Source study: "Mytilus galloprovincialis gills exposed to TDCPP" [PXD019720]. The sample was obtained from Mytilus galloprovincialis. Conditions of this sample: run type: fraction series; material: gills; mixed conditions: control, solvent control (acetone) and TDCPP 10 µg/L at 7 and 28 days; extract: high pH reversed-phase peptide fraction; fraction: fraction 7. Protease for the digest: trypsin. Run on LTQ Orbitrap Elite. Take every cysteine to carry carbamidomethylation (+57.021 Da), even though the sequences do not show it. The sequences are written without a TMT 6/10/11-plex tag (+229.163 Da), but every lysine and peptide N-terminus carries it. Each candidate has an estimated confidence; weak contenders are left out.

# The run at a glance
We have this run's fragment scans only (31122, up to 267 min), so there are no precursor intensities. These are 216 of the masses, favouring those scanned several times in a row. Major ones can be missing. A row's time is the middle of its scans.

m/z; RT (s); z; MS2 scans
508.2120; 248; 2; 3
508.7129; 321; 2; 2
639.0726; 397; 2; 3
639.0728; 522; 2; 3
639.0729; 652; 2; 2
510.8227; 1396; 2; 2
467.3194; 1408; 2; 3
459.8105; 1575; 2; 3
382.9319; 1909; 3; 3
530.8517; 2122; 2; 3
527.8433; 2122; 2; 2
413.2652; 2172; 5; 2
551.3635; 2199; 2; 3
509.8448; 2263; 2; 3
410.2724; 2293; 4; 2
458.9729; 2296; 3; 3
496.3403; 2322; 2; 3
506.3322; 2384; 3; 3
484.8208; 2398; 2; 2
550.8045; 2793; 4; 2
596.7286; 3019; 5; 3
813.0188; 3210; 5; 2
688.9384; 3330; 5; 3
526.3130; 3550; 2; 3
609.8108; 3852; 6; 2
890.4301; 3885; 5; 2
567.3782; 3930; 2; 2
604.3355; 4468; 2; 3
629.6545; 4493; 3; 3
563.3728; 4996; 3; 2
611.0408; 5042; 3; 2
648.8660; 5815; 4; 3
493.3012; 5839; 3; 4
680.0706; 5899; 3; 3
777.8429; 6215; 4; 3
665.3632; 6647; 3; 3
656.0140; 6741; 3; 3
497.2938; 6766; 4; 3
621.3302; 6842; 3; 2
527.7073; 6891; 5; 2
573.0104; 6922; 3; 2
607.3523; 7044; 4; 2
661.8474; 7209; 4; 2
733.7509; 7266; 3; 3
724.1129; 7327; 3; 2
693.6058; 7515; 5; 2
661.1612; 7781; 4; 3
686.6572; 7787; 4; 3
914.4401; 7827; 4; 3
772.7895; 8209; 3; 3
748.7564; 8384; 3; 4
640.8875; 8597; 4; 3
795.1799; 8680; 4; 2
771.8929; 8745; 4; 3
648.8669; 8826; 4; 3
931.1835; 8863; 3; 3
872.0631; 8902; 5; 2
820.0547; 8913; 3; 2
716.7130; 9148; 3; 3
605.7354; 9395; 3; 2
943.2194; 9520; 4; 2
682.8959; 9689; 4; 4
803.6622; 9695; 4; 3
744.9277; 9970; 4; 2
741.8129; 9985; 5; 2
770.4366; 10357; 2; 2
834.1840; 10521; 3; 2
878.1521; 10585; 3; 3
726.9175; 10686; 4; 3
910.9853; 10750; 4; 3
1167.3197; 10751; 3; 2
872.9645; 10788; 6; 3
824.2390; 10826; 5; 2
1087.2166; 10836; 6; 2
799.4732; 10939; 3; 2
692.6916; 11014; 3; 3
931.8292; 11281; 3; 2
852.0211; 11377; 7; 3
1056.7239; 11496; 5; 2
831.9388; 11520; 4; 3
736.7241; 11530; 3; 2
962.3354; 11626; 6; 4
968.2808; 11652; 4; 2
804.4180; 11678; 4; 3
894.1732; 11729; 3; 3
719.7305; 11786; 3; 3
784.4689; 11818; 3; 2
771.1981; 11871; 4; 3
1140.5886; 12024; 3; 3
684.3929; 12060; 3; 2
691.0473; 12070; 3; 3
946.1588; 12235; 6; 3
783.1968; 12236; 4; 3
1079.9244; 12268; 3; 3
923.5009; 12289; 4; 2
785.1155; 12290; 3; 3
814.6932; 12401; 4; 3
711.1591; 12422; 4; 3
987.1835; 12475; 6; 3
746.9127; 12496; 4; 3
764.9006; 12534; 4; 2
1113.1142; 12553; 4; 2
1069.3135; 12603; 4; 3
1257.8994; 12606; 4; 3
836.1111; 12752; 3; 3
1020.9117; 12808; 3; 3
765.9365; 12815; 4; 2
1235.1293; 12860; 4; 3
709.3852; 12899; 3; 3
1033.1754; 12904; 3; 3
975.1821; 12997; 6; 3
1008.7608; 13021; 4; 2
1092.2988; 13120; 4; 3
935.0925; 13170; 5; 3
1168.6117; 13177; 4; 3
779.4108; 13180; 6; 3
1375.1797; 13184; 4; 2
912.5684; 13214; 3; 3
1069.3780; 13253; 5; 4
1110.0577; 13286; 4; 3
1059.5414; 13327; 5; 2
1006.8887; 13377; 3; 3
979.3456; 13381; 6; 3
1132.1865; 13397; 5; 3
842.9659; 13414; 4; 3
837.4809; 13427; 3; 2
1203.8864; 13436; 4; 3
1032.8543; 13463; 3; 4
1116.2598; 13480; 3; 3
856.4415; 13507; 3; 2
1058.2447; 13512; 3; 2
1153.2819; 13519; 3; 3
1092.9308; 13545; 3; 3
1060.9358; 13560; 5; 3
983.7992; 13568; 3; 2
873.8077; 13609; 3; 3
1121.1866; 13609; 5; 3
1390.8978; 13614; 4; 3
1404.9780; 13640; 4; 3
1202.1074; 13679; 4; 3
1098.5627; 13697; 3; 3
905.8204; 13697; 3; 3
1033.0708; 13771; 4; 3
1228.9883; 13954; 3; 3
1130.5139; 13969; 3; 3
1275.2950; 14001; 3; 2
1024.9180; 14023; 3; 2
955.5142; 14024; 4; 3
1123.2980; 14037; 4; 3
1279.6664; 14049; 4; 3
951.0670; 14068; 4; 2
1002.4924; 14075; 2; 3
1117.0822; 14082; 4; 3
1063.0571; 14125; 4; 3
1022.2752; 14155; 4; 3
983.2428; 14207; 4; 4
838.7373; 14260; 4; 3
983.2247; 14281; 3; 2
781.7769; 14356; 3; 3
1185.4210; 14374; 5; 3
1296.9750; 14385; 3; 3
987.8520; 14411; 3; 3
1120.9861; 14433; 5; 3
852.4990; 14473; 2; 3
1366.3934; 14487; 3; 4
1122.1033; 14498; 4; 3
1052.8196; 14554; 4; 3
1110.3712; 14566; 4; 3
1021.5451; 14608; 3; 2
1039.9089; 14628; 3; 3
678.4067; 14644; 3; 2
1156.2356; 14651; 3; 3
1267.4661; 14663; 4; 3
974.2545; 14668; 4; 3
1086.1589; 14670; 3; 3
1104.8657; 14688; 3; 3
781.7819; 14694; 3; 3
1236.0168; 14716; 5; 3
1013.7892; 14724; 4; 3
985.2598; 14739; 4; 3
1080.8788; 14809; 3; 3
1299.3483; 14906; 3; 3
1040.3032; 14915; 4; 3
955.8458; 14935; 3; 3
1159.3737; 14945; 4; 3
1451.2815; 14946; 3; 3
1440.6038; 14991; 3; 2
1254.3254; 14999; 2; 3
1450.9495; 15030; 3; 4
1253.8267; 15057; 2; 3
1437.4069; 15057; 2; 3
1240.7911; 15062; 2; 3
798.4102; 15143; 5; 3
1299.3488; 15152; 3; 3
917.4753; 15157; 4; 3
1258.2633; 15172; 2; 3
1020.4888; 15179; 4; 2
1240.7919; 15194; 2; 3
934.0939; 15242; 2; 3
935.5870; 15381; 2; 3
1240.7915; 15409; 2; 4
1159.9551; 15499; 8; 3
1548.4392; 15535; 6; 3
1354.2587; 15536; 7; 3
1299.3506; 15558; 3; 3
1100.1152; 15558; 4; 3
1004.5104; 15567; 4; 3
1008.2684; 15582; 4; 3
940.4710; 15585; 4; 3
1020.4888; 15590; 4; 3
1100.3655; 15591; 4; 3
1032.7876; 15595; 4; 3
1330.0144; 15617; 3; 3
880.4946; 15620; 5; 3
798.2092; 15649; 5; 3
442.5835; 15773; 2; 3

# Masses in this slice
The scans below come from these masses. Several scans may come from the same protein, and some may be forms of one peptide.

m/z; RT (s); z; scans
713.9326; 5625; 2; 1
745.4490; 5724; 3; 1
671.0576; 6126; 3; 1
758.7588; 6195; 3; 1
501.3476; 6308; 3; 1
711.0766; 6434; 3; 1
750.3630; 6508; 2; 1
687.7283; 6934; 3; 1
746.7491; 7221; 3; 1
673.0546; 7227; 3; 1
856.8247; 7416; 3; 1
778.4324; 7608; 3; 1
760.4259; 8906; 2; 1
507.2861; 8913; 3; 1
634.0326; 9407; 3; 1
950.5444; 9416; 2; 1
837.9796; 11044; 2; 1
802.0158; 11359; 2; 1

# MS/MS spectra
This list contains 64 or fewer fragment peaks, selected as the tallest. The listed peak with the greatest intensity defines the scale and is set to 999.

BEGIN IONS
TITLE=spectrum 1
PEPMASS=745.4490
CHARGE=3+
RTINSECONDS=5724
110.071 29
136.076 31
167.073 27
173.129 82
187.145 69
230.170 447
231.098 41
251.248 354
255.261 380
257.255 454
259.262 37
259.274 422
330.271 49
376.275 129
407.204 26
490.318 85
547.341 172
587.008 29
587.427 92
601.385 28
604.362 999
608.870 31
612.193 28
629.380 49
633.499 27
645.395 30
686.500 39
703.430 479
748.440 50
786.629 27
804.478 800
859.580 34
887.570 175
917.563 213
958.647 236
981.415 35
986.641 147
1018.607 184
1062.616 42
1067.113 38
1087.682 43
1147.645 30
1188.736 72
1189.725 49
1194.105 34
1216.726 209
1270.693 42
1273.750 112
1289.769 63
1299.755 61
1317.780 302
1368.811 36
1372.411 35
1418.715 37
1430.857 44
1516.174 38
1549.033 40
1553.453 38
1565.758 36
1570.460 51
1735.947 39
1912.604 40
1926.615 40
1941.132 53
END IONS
ID: KVSGGVTETITVGGNK
Estimated confidence: near certain
Not ruled out: none in contention
Marked peaks: 604.36: y4, 804.48: y6, 703.43: y5, 230.17: whole tag, 1317.78: b9, 958.65: a6, 917.56: y7, 1216.73: b8, 1018.61: y8, 887.57: b5, 547.34: y3, 986.64: b6, 376.28: y1, 587.43: b1, 490.32: y2, 1188.74: a8, 1299.76: b9-H2O, 1430.86: b10, 1087.68: b7, 231.10: int. TE, 686.50: b2, 859.58: a5, 608.87: b8++, 1147.65: y9

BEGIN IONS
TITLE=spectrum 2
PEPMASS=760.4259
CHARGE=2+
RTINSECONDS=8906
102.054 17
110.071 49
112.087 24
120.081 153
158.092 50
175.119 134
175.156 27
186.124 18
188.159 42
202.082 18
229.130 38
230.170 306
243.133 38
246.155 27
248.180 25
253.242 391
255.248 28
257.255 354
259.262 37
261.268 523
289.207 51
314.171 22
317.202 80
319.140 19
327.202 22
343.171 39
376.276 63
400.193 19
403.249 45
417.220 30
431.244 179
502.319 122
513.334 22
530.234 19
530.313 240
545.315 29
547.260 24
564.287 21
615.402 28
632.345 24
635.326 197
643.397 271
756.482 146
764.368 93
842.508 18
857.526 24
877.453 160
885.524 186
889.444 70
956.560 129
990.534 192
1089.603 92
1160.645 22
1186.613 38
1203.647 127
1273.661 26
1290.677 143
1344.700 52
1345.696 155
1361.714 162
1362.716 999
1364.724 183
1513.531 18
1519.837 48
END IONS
ID: SNVILEAFGNAR
Estimated confidence: near certain
Not ruled out: none in contention
Marked peaks: 230.17: whole tag, 643.40: b4, 530.31: b3, 635.33: y6, 990.53: y9, 885.52: b6, 431.24: b2, 877.45: y8, 120.08: Imm-F, 756.48: b5, 175.12: y1, 956.56: b7, 1203.65: y11, 502.32: a3, 764.37: y7, 1089.60: y10, 317.20: b1, 289.21: a1, 158.09: y1-NH3, 1519.84: precursor, 403.25: a2, 343.17: y3-NH3, 243.13: int. LE, 1186.61: y11-NH3, 229.13: y2-NH3, 417.22: y4, 615.40: a4, 246.16: y2, 857.53: a6, 112.09: Imm-R-NH3, 547.26: y5-NH3, 1160.65: b9, 327.20: int. NVI, 314.17: int. LEA, 564.29: y5, 400.19: y4-NH3, 319.14: int. FGN, 102.05: Imm-E

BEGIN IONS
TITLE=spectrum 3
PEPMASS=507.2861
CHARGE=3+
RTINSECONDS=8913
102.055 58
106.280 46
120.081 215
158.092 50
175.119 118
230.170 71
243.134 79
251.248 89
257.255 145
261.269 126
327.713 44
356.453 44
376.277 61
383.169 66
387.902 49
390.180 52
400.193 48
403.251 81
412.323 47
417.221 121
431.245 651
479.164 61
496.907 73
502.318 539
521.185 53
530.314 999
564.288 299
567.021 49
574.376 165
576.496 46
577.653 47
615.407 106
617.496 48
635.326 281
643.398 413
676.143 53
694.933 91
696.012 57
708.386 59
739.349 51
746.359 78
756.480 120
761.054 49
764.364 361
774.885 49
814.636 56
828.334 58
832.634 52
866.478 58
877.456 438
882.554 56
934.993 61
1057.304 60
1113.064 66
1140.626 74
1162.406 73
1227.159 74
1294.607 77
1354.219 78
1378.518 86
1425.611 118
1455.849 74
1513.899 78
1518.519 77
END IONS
The same neutral mass as scan 2, at another charge and at about the same time. Shared peaks include scan 2's b4, b5, y1, y4, y5, y6, y7 and y8.
ID: SNVILEAFGNAR
Estimated confidence: near certain
Not ruled out: none in contention
Marked peaks: 530.31: b3, 431.25: b2, 502.32: a3, 877.46: y8, 643.40: b4, 764.36: y7, 564.29: y5, 635.33: y6, 120.08: Imm-F, 417.22: y4, 756.48: b5, 175.12: y1, 615.41: a4, 403.25: a2, 243.13: int. LE, 746.36: y7-H2O, 230.17: whole tag, 102.06: Imm-E, 390.18: int. AFGN, 158.09: y1-NH3, 400.19: y4-NH3

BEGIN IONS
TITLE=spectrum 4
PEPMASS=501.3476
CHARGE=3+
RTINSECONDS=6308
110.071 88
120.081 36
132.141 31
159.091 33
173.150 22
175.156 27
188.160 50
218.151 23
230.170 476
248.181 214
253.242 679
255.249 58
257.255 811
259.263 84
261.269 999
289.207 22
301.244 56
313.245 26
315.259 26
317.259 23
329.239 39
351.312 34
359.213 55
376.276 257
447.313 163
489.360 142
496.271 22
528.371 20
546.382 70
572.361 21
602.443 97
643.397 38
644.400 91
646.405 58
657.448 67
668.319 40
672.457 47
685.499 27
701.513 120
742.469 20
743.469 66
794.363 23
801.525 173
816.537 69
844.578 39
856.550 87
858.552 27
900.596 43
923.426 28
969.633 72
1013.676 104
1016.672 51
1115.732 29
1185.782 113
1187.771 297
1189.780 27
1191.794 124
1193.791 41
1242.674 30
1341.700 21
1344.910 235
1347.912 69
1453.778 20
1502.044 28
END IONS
ID: VKDVLIK
Estimated confidence: near certain
Not ruled out: none in contention
Marked peaks: 230.17: whole tag, 376.28: y1, 801.53: b3, 489.36: y2, 701.51: y4, 1013.68: b5, 602.44: y3, 816.54: y5, 301.24: a1, 900.60: b4, 329.24: b1

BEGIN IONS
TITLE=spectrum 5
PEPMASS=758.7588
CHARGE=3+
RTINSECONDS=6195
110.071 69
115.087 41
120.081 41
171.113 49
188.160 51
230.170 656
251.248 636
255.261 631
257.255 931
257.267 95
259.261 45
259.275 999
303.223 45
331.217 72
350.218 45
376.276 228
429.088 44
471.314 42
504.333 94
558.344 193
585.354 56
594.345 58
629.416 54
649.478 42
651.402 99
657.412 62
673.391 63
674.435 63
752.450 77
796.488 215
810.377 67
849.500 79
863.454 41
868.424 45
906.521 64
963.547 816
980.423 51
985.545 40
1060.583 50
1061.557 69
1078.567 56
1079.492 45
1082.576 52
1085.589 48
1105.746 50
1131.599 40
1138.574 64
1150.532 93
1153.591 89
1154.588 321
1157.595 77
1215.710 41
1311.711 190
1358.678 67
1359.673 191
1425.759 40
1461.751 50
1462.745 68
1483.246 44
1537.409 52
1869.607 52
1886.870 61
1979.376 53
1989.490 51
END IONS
ID: TINVRPTANN(deam)GGPTFQK
Estimated confidence: near certain
Not ruled out: none in contention
Marked peaks: 963.55: y7, 230.17: whole tag, 376.28: y1, 796.49: b5-NH3, 558.34: b3, 1311.71: b10, 651.40: y3, 504.33: y2, 849.50: y5, 752.45: y4, 331.22: b1, 1462.75: y12 isotope, 906.52: y6, 657.41: b4, 1078.57: y8, 629.42: a4, 1461.75: y12, 303.22: a1, 120.08: Imm-F, 1425.76: b12

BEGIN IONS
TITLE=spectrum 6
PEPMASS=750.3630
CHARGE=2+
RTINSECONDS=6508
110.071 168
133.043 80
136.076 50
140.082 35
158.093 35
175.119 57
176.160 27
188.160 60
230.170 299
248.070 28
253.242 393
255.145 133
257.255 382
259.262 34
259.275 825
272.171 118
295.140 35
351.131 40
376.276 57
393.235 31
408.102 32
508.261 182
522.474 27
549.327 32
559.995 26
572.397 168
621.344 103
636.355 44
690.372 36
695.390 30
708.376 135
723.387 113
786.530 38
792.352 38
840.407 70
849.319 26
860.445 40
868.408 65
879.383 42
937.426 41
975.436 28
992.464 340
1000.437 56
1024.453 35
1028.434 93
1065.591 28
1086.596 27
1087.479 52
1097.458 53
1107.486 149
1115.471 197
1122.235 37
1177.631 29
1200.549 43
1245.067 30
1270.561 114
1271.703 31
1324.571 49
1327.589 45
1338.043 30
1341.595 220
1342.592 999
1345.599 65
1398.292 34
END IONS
ID: YDLSCCSLPR
Estimated confidence: near certain
Not ruled out: none in contention
Marked peaks: 992.46: y8, 230.17: whole tag, 1115.47: b7, 508.26: b2, 1107.49: y9, 708.38: b4, 255.15: y2-NH3, 272.17: y2, 621.34: b3, 1028.43: b6, 133.04: Imm-C(cam), 840.41: a5, 868.41: b5, 175.12: y1, 1000.44: a6, 1097.46: b7-H2O, 1087.48: a7, 136.08: Imm-Y, 879.38: y7, 792.35: y6, 690.37: b4-H2O, 158.09: y1-NH3, 408.10: int. SCC, 393.24: b1, 975.44: y8-NH3

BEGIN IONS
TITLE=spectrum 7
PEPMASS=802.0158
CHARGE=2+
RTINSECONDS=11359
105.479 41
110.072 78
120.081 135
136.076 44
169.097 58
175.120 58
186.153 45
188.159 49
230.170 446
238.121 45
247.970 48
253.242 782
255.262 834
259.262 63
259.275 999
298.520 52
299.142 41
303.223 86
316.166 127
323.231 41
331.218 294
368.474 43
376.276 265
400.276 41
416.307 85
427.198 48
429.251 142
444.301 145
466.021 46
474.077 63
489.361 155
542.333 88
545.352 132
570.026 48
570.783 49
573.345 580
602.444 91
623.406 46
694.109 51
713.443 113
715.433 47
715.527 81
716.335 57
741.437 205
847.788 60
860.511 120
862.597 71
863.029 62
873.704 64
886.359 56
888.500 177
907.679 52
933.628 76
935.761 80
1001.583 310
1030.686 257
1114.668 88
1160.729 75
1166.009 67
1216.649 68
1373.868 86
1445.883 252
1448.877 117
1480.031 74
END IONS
ID: TIEPAFLLLK
Estimated confidence: near certain
Not ruled out: none in contention
Marked peaks: 573.35: b3, 230.17: whole tag, 1001.58: b7, 331.22: b1, 376.28: y1, 1030.69: y7, 741.44: b5, 888.50: b6, 489.36: y2, 444.30: b2, 429.25: int. PAFL, 120.08: Imm-F, 545.35: a3, 316.17: int. PAF, 860.51: a6, 713.44: a5, 602.44: y3, 542.33: int. PAFLL, 1114.67: b8, 303.22: a1, 416.31: a2, 715.53: y4, 933.63: y6, 862.60: y5

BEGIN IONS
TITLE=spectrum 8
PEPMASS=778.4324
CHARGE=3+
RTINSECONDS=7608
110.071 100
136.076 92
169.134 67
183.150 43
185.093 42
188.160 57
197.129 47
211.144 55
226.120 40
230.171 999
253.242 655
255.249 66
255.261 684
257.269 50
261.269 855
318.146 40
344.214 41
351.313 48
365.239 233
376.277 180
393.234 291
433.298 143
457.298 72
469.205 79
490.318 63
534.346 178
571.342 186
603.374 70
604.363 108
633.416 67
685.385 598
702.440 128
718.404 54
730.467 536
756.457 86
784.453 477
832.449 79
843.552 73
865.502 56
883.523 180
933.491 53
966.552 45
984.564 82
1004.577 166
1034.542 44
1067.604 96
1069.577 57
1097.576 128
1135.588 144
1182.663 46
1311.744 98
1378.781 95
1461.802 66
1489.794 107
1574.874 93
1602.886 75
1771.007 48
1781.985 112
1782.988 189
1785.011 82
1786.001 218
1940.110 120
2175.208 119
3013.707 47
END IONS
ID: NINNVVTTITTTNNNNK
Estimated confidence: near certain
Not ruled out: none in contention
Marked peaks: 230.17: whole tag, 685.39: b4, 784.45: b5, 571.34: b3, 883.52: b6, 376.28: y1, 1135.59: y8, 604.36: y3, 1067.60: b8-H2O, 756.46: a5, 984.56: b7, 832.45: y5, 457.30: b2, 490.32: y2, 718.40: y4, 933.49: y6, 966.55: b7-H2O, 1034.54: y7, 344.21: b1

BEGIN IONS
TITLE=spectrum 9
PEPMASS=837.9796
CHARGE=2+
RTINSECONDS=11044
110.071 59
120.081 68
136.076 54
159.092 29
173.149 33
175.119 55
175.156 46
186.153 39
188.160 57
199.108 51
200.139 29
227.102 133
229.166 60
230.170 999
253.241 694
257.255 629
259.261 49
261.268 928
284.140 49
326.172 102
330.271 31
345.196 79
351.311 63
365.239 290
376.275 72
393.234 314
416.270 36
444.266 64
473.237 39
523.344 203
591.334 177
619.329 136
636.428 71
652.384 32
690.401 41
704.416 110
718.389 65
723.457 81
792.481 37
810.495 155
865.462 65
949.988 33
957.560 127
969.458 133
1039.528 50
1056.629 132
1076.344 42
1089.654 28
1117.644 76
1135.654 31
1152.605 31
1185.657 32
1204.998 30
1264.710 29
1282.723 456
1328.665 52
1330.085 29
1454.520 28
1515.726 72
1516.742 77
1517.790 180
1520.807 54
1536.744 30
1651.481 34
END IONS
ID: YPEVFSSLKF
Estimated confidence: near certain
Not ruled out: none in contention
Marked peaks: 230.17: whole tag, 1282.72: y9, 393.23: b1, 365.24: a1, 523.34: y2, 591.33: a3, 810.50: y5, 619.33: b3, 1056.63: y7, 957.56: y6, 326.17: int. PEV, 723.46: y4, 636.43: y3, 120.08: Imm-F, 718.39: b4, 865.46: b5, 136.08: Imm-Y, 1039.53: b7, 690.40: a4, 473.24: int. PEVF, 792.48: y5-H2O, 1152.61: b8, 1264.71: y9-H2O

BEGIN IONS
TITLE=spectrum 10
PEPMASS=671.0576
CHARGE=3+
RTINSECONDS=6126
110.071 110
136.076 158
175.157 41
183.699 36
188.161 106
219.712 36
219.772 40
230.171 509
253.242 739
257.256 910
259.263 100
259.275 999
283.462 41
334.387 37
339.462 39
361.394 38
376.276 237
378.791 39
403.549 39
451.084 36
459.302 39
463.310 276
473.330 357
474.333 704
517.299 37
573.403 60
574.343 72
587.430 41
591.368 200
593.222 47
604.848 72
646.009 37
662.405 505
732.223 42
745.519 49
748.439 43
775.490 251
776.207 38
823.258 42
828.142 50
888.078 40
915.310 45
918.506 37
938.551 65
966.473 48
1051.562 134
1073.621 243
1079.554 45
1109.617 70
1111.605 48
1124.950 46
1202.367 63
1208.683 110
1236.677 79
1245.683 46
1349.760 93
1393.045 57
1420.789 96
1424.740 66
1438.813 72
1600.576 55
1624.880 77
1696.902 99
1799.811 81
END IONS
ID: KWEGNYLAQSK
Estimated confidence: near certain
Not ruled out: none in contention
Marked peaks: 230.17: whole tag, 662.41: y4, 463.31: y2, 775.49: y5, 1073.62: b5, 376.28: y1, 591.37: y3, 136.08: Imm-Y, 1208.68: a6, 1420.79: b8, 1349.76: b7, 1236.68: b6, 574.34: y3-NH3, 1109.62: y8, 1424.74: y10, 938.55: y6, 745.52: a2, 587.43: b1

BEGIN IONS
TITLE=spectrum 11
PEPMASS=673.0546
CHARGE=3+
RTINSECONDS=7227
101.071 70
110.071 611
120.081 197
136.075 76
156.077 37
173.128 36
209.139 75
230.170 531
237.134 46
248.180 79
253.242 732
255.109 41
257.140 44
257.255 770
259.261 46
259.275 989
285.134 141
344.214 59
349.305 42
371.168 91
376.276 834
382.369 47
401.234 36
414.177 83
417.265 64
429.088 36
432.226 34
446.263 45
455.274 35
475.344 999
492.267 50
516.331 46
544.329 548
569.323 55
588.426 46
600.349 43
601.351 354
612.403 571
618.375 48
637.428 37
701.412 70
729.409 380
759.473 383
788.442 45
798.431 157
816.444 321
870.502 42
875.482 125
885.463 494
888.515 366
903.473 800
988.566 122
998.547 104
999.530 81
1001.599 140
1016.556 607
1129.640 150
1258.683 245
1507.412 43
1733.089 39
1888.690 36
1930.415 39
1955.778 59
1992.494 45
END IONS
ID: NTVGQSSLIEFHVK
Estimated confidence: near certain
Not ruled out: none in contention
Marked peaks: 475.34: y2, 376.28: y1, 903.47: b7, 110.07: Imm-H, 1016.56: b8, 612.40: y3, 544.33: b3, 230.17: whole tag, 885.46: b7-H2O, 759.47: y4, 729.41: b5, 888.52: y5, 601.35: b4, 816.44: b6, 1258.68: b10, 120.08: Imm-F, 798.43: b6-H2O, 1129.64: b9, 285.13: int. FH, 1001.60: y6, 875.48: a7, 988.57: a8, 998.55: b8-H2O, 414.18: int. EFH, 999.53: b8-NH3, 209.14: int. HV-CO, 101.07: Imm-Q, 701.41: a5, 417.27: a2, 344.21: b1, 237.13: int. HV, 516.33: a3, 788.44: a6, 257.14: int. FH-CO, 870.50: y5-H2O

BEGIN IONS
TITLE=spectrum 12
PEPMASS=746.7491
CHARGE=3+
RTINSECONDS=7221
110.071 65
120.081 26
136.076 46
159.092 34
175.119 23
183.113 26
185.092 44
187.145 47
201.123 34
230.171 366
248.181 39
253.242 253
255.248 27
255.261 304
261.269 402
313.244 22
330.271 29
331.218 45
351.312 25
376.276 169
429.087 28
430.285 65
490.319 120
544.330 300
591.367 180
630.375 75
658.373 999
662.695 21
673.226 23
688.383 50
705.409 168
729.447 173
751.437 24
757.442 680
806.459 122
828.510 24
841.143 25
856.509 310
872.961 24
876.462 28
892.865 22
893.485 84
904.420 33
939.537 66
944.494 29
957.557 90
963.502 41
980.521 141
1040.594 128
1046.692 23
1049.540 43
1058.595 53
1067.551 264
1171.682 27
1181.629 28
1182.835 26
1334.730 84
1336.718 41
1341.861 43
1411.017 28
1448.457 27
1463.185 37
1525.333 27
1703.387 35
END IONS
ID: TVNNVVTTISSSTNTNK
Estimated confidence: near certain
Not ruled out: none in contention
Marked peaks: 658.37: b4, 757.44: b5, 230.17: whole tag, 856.51: b6, 544.33: b3, 1067.55: y8, 591.37: y3, 729.45: a5, 376.28: y1, 705.41: y4, 980.52: y7, 1040.59: b8-H2O, 806.46: y5, 490.32: y2, 957.56: b7, 893.49: y6, 630.38: a4, 939.54: b7-H2O, 430.29: b2, 1058.60: b8, 688.38: y4-NH3, 331.22: b1, 1049.54: y8-H2O, 963.50: y7-NH3, 201.12: int. VT, 876.46: y6-NH3, 1171.68: b9, 183.11: int. VT-H2O, 828.51: a6

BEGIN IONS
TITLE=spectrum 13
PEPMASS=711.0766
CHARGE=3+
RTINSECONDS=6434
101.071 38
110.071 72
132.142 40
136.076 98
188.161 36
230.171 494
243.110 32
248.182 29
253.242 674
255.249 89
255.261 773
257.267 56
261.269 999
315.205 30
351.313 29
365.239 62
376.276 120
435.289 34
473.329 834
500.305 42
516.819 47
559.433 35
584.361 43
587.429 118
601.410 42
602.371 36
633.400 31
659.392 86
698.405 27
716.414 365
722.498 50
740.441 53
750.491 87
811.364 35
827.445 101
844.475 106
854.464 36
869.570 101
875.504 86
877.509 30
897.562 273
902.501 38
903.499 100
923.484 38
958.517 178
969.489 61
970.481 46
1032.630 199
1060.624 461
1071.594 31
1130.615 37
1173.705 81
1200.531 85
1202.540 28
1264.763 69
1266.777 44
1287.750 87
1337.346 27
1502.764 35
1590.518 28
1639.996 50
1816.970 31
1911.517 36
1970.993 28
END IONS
ID: KYFYINQGGEPK
Estimated confidence: near certain
Not ruled out: none in contention
Marked peaks: 473.33: y2, 230.17: whole tag, 1060.62: b4, 716.41: y5, 897.56: b3, 1032.63: a4, 958.52: y7, 376.28: y1, 587.43: b1, 844.48: y6, 869.57: a3, 827.45: y6-NH3, 136.08: Imm-Y, 1287.75: b6, 750.49: b2, 659.39: y4, 1173.71: b5, 722.50: a2, 584.36: y3-H2O, 101.07: Imm-Q, 602.37: y3, 559.43: a1, 243.11: int. NQ, 1071.59: y8, 698.41: y5-H2O

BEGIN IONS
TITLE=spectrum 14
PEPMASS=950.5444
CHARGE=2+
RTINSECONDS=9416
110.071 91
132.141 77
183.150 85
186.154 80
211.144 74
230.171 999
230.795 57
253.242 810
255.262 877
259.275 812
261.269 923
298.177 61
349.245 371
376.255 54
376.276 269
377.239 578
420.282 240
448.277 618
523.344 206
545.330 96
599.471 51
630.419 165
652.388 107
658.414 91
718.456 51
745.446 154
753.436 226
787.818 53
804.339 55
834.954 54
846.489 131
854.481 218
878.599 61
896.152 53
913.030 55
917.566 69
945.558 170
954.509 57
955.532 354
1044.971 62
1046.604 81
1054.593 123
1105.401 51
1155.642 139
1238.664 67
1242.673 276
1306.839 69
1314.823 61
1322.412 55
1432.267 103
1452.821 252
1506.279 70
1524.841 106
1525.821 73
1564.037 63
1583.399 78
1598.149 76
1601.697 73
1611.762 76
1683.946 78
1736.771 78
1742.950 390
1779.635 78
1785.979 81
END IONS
ID: FAPISTVTTTEFK
Estimated confidence: near certain
Not ruled out: none in contention
Marked peaks: 230.17: whole tag, 448.28: b2, 377.24: b1, 349.25: a1, 955.53: y6, 1242.67: y9, 376.28: y1, 1452.82: y11, 420.28: a2, 753.44: y4, 854.48: y5, 523.34: y2, 945.56: b7, 630.42: a4, 745.45: b5, 1155.64: y8, 846.49: b6, 1054.59: y7, 652.39: y3, 545.33: b3, 658.41: b4, 1046.60: b8, 917.57: a7, 298.18: int. PIS

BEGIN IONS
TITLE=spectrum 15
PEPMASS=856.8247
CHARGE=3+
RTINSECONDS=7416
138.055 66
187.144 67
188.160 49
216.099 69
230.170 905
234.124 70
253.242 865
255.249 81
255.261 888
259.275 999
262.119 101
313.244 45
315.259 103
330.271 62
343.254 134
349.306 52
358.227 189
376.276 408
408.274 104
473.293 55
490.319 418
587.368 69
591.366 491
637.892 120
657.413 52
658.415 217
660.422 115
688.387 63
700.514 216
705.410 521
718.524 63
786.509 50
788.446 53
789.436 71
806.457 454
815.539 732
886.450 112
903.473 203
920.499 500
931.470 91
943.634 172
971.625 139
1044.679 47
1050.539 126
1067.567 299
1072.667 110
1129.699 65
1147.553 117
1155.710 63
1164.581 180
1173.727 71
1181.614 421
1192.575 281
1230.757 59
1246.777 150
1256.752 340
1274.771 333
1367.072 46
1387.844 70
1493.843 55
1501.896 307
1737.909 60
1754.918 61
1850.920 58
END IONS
ID: IKN(deam)GVTTTINFNTNTNK
Estimated confidence: near certain
Not ruled out: none in contention
Marked peaks: 230.17: whole tag, 815.54: b3, 705.41: y4, 920.50: y6, 591.37: y3, 806.46: y5, 1181.61: y8, 490.32: y2, 376.28: y1, 1256.75: b8-H2O, 1274.77: b8, 1501.90: b10, 1067.57: y7, 700.51: b2, 903.47: y6-NH3, 1164.58: y8-NH3, 943.63: a5, 1246.78: a8, 971.63: b5, 343.25: b1, 1050.54: y7-NH3, 637.89: b8++, 1072.67: b6, 408.27: b3++, 315.26: a1, 262.12: int. NF, 789.44: y5-NH3, 1173.73: b7, 234.12: int. NF-CO, 1387.84: b9, 216.10: int. NT, 587.37: b7++, 688.39: y4-NH3, 1155.71: b7-H2O, 473.29: y2-NH3, 788.45: y5-H2O, 1044.68: a6

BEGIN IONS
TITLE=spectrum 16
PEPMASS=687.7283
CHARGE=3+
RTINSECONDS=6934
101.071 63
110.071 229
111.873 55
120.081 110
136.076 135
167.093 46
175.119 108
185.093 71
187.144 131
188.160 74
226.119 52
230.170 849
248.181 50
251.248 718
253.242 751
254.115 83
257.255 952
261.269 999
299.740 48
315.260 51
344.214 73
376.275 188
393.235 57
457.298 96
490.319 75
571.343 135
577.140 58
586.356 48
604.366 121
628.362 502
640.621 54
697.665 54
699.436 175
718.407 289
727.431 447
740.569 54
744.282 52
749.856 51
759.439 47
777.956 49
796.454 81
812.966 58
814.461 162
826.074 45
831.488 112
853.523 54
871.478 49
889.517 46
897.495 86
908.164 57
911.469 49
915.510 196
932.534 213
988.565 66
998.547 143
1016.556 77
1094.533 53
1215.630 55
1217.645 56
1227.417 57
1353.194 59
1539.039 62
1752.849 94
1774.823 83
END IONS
ID: NINGVSTTITINNNK
Estimated confidence: near certain
Not ruled out: none in contention
Marked peaks: 230.17: whole tag, 628.36: b4, 727.43: b5, 718.41: y4, 932.53: y6, 915.51: b7, 376.28: y1, 699.44: a5, 814.46: b6, 998.55: b8-H2O, 571.34: b3, 604.37: y3, 831.49: y5, 457.30: b2, 897.50: b7-H2O, 796.45: b6-H2O, 1016.56: b8, 490.32: y2, 344.21: b1, 988.57: a8

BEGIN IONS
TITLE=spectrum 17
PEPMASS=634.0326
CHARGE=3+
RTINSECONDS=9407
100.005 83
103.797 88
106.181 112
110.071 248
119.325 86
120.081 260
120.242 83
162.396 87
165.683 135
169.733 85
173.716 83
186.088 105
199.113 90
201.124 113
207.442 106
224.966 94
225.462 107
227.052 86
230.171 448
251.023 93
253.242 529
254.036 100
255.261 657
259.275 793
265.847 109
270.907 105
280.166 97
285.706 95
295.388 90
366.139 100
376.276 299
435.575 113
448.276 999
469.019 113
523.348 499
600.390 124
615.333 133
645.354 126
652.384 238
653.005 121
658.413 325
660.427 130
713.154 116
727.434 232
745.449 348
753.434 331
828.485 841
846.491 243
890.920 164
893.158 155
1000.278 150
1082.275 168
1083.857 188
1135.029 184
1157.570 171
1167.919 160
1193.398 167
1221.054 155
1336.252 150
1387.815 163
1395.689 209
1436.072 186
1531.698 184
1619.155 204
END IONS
The same neutral mass as scan 14, in a different charge state and at about the same time. The peaks in common include scan 14's b2, b4, b5, b6, y1, y2, y3 and y4.
ID: FAPISTVTTTEFK
Estimated confidence: near certain
Not ruled out: none in contention
Marked peaks: 448.28: b2, 828.49: b6-H2O, 523.35: y2, 230.17: whole tag, 745.45: b5, 753.43: y4, 658.41: b4, 376.28: y1, 120.08: Imm-F, 846.49: b6, 652.38: y3, 727.43: b5-H2O

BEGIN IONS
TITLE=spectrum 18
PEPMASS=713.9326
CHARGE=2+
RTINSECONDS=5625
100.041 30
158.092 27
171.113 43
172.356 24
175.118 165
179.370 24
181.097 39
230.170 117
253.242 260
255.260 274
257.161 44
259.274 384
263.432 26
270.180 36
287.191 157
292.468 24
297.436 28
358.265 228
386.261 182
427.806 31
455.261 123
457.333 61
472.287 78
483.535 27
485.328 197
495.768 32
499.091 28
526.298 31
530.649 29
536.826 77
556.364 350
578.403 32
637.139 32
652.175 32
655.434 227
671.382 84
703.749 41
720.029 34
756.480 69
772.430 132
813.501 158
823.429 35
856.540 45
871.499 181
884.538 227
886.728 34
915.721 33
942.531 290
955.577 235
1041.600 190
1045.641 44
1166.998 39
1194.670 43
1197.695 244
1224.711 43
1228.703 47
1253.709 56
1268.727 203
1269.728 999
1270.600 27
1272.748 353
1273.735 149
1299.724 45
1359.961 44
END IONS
ID: GVVAVTGAAPTVR
Estimated confidence: near certain
Not ruled out: none in contention
Marked peaks: 556.36: b4, 942.53: y10, 955.58: b9, 358.27: a2, 884.54: b8, 655.43: b5, 485.33: b3, 1041.60: y11, 386.26: b2, 871.50: y9, 175.12: y1, 813.50: b7, 287.19: b1, 772.43: y8, 455.26: y4-NH3, 230.17: whole tag, 671.38: y7, 472.29: y4, 756.48: b6, 457.33: a3, 856.54: a8, 257.16: y2-NH3, 171.11: int. VA, 270.18: int. VVA, 526.30: y5-NH3, 158.09: y1-NH3

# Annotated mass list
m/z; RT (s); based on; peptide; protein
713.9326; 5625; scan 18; GVVAVTGAAPTVR; Hemicentin (A0A8B6HCL2)
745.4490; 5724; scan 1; KVSGGVTETITVGGNK; Hemicentin (A0A8B6HCL2)
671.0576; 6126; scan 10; KWEGNYLAQSK; Myosin I (A0A8B6C0N6)
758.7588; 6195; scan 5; TINVRPTANN(deam)GGPTFQK; Myosin I (A0A8B6C0N6)
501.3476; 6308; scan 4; VKDVLIK; Myosin I (A0A8B6C0N6)
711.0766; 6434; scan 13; KYFYINQGGEPK; Myosin I (A0A8B6C0N6)
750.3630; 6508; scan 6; YDLSCCSLPR; Uncharacterized protein (A0A8B6GHG6)
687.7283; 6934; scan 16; NINGVSTTITINNNK; Hemicentin (A0A8B6HCL2)
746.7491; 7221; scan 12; TVNNVVTTISSSTNTNK; Hemicentin (A0A8B6HCL2)
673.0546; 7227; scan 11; NTVGQSSLIEFHVK; Hemicentin (A0A8B6HCL2)
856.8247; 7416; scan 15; IKN(deam)GVTTTINFNTNTNK; Hemicentin (A0A8B6HCL2)
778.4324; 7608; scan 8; NINNVVTTITTTNNNNK; Hemicentin (A0A8B6HCL2)
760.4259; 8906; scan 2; SNVILEAFGNAR; Myosin I (A0A8B6C0N6)
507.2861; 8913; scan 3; SNVILEAFGNAR; Myosin I (A0A8B6C0N6)
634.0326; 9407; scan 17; FAPISTVTTTEFK; Hemicentin (A0A8B6HCL2)
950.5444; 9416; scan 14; FAPISTVTTTEFK; Hemicentin (A0A8B6HCL2)
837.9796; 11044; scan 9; YPEVFSSLKF; Aspartyl aminopeptidase (A0A8B6CUP0)
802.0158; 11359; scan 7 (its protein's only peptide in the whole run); TIEPAFLLLK; MORN repeat-containing protein (A0A8B6HFB9) (rests on one peptide)

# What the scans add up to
- Scans 1, 8, 11, 12, 14, 15, 16, 17 and 18: 8 peptides of Hemicentin (MGAL_10B039176, A0A8B6HCL2). These scans cover residues 1376-1392, 1880-1896, 2285-2301, 2681-2695, 3542-3554, 3874-3889, 4020-4032 and 4090-4103 of its 4279 residues.
- Scans 2, 3, 4, 5, 10 and 13: 5 peptides of Myosin I (MGAL_10B026150, A0A8B6C0N6). These scans cover residues 848-866, 941-952, 1538-1548 and 1692-1708 of its 1721 residues.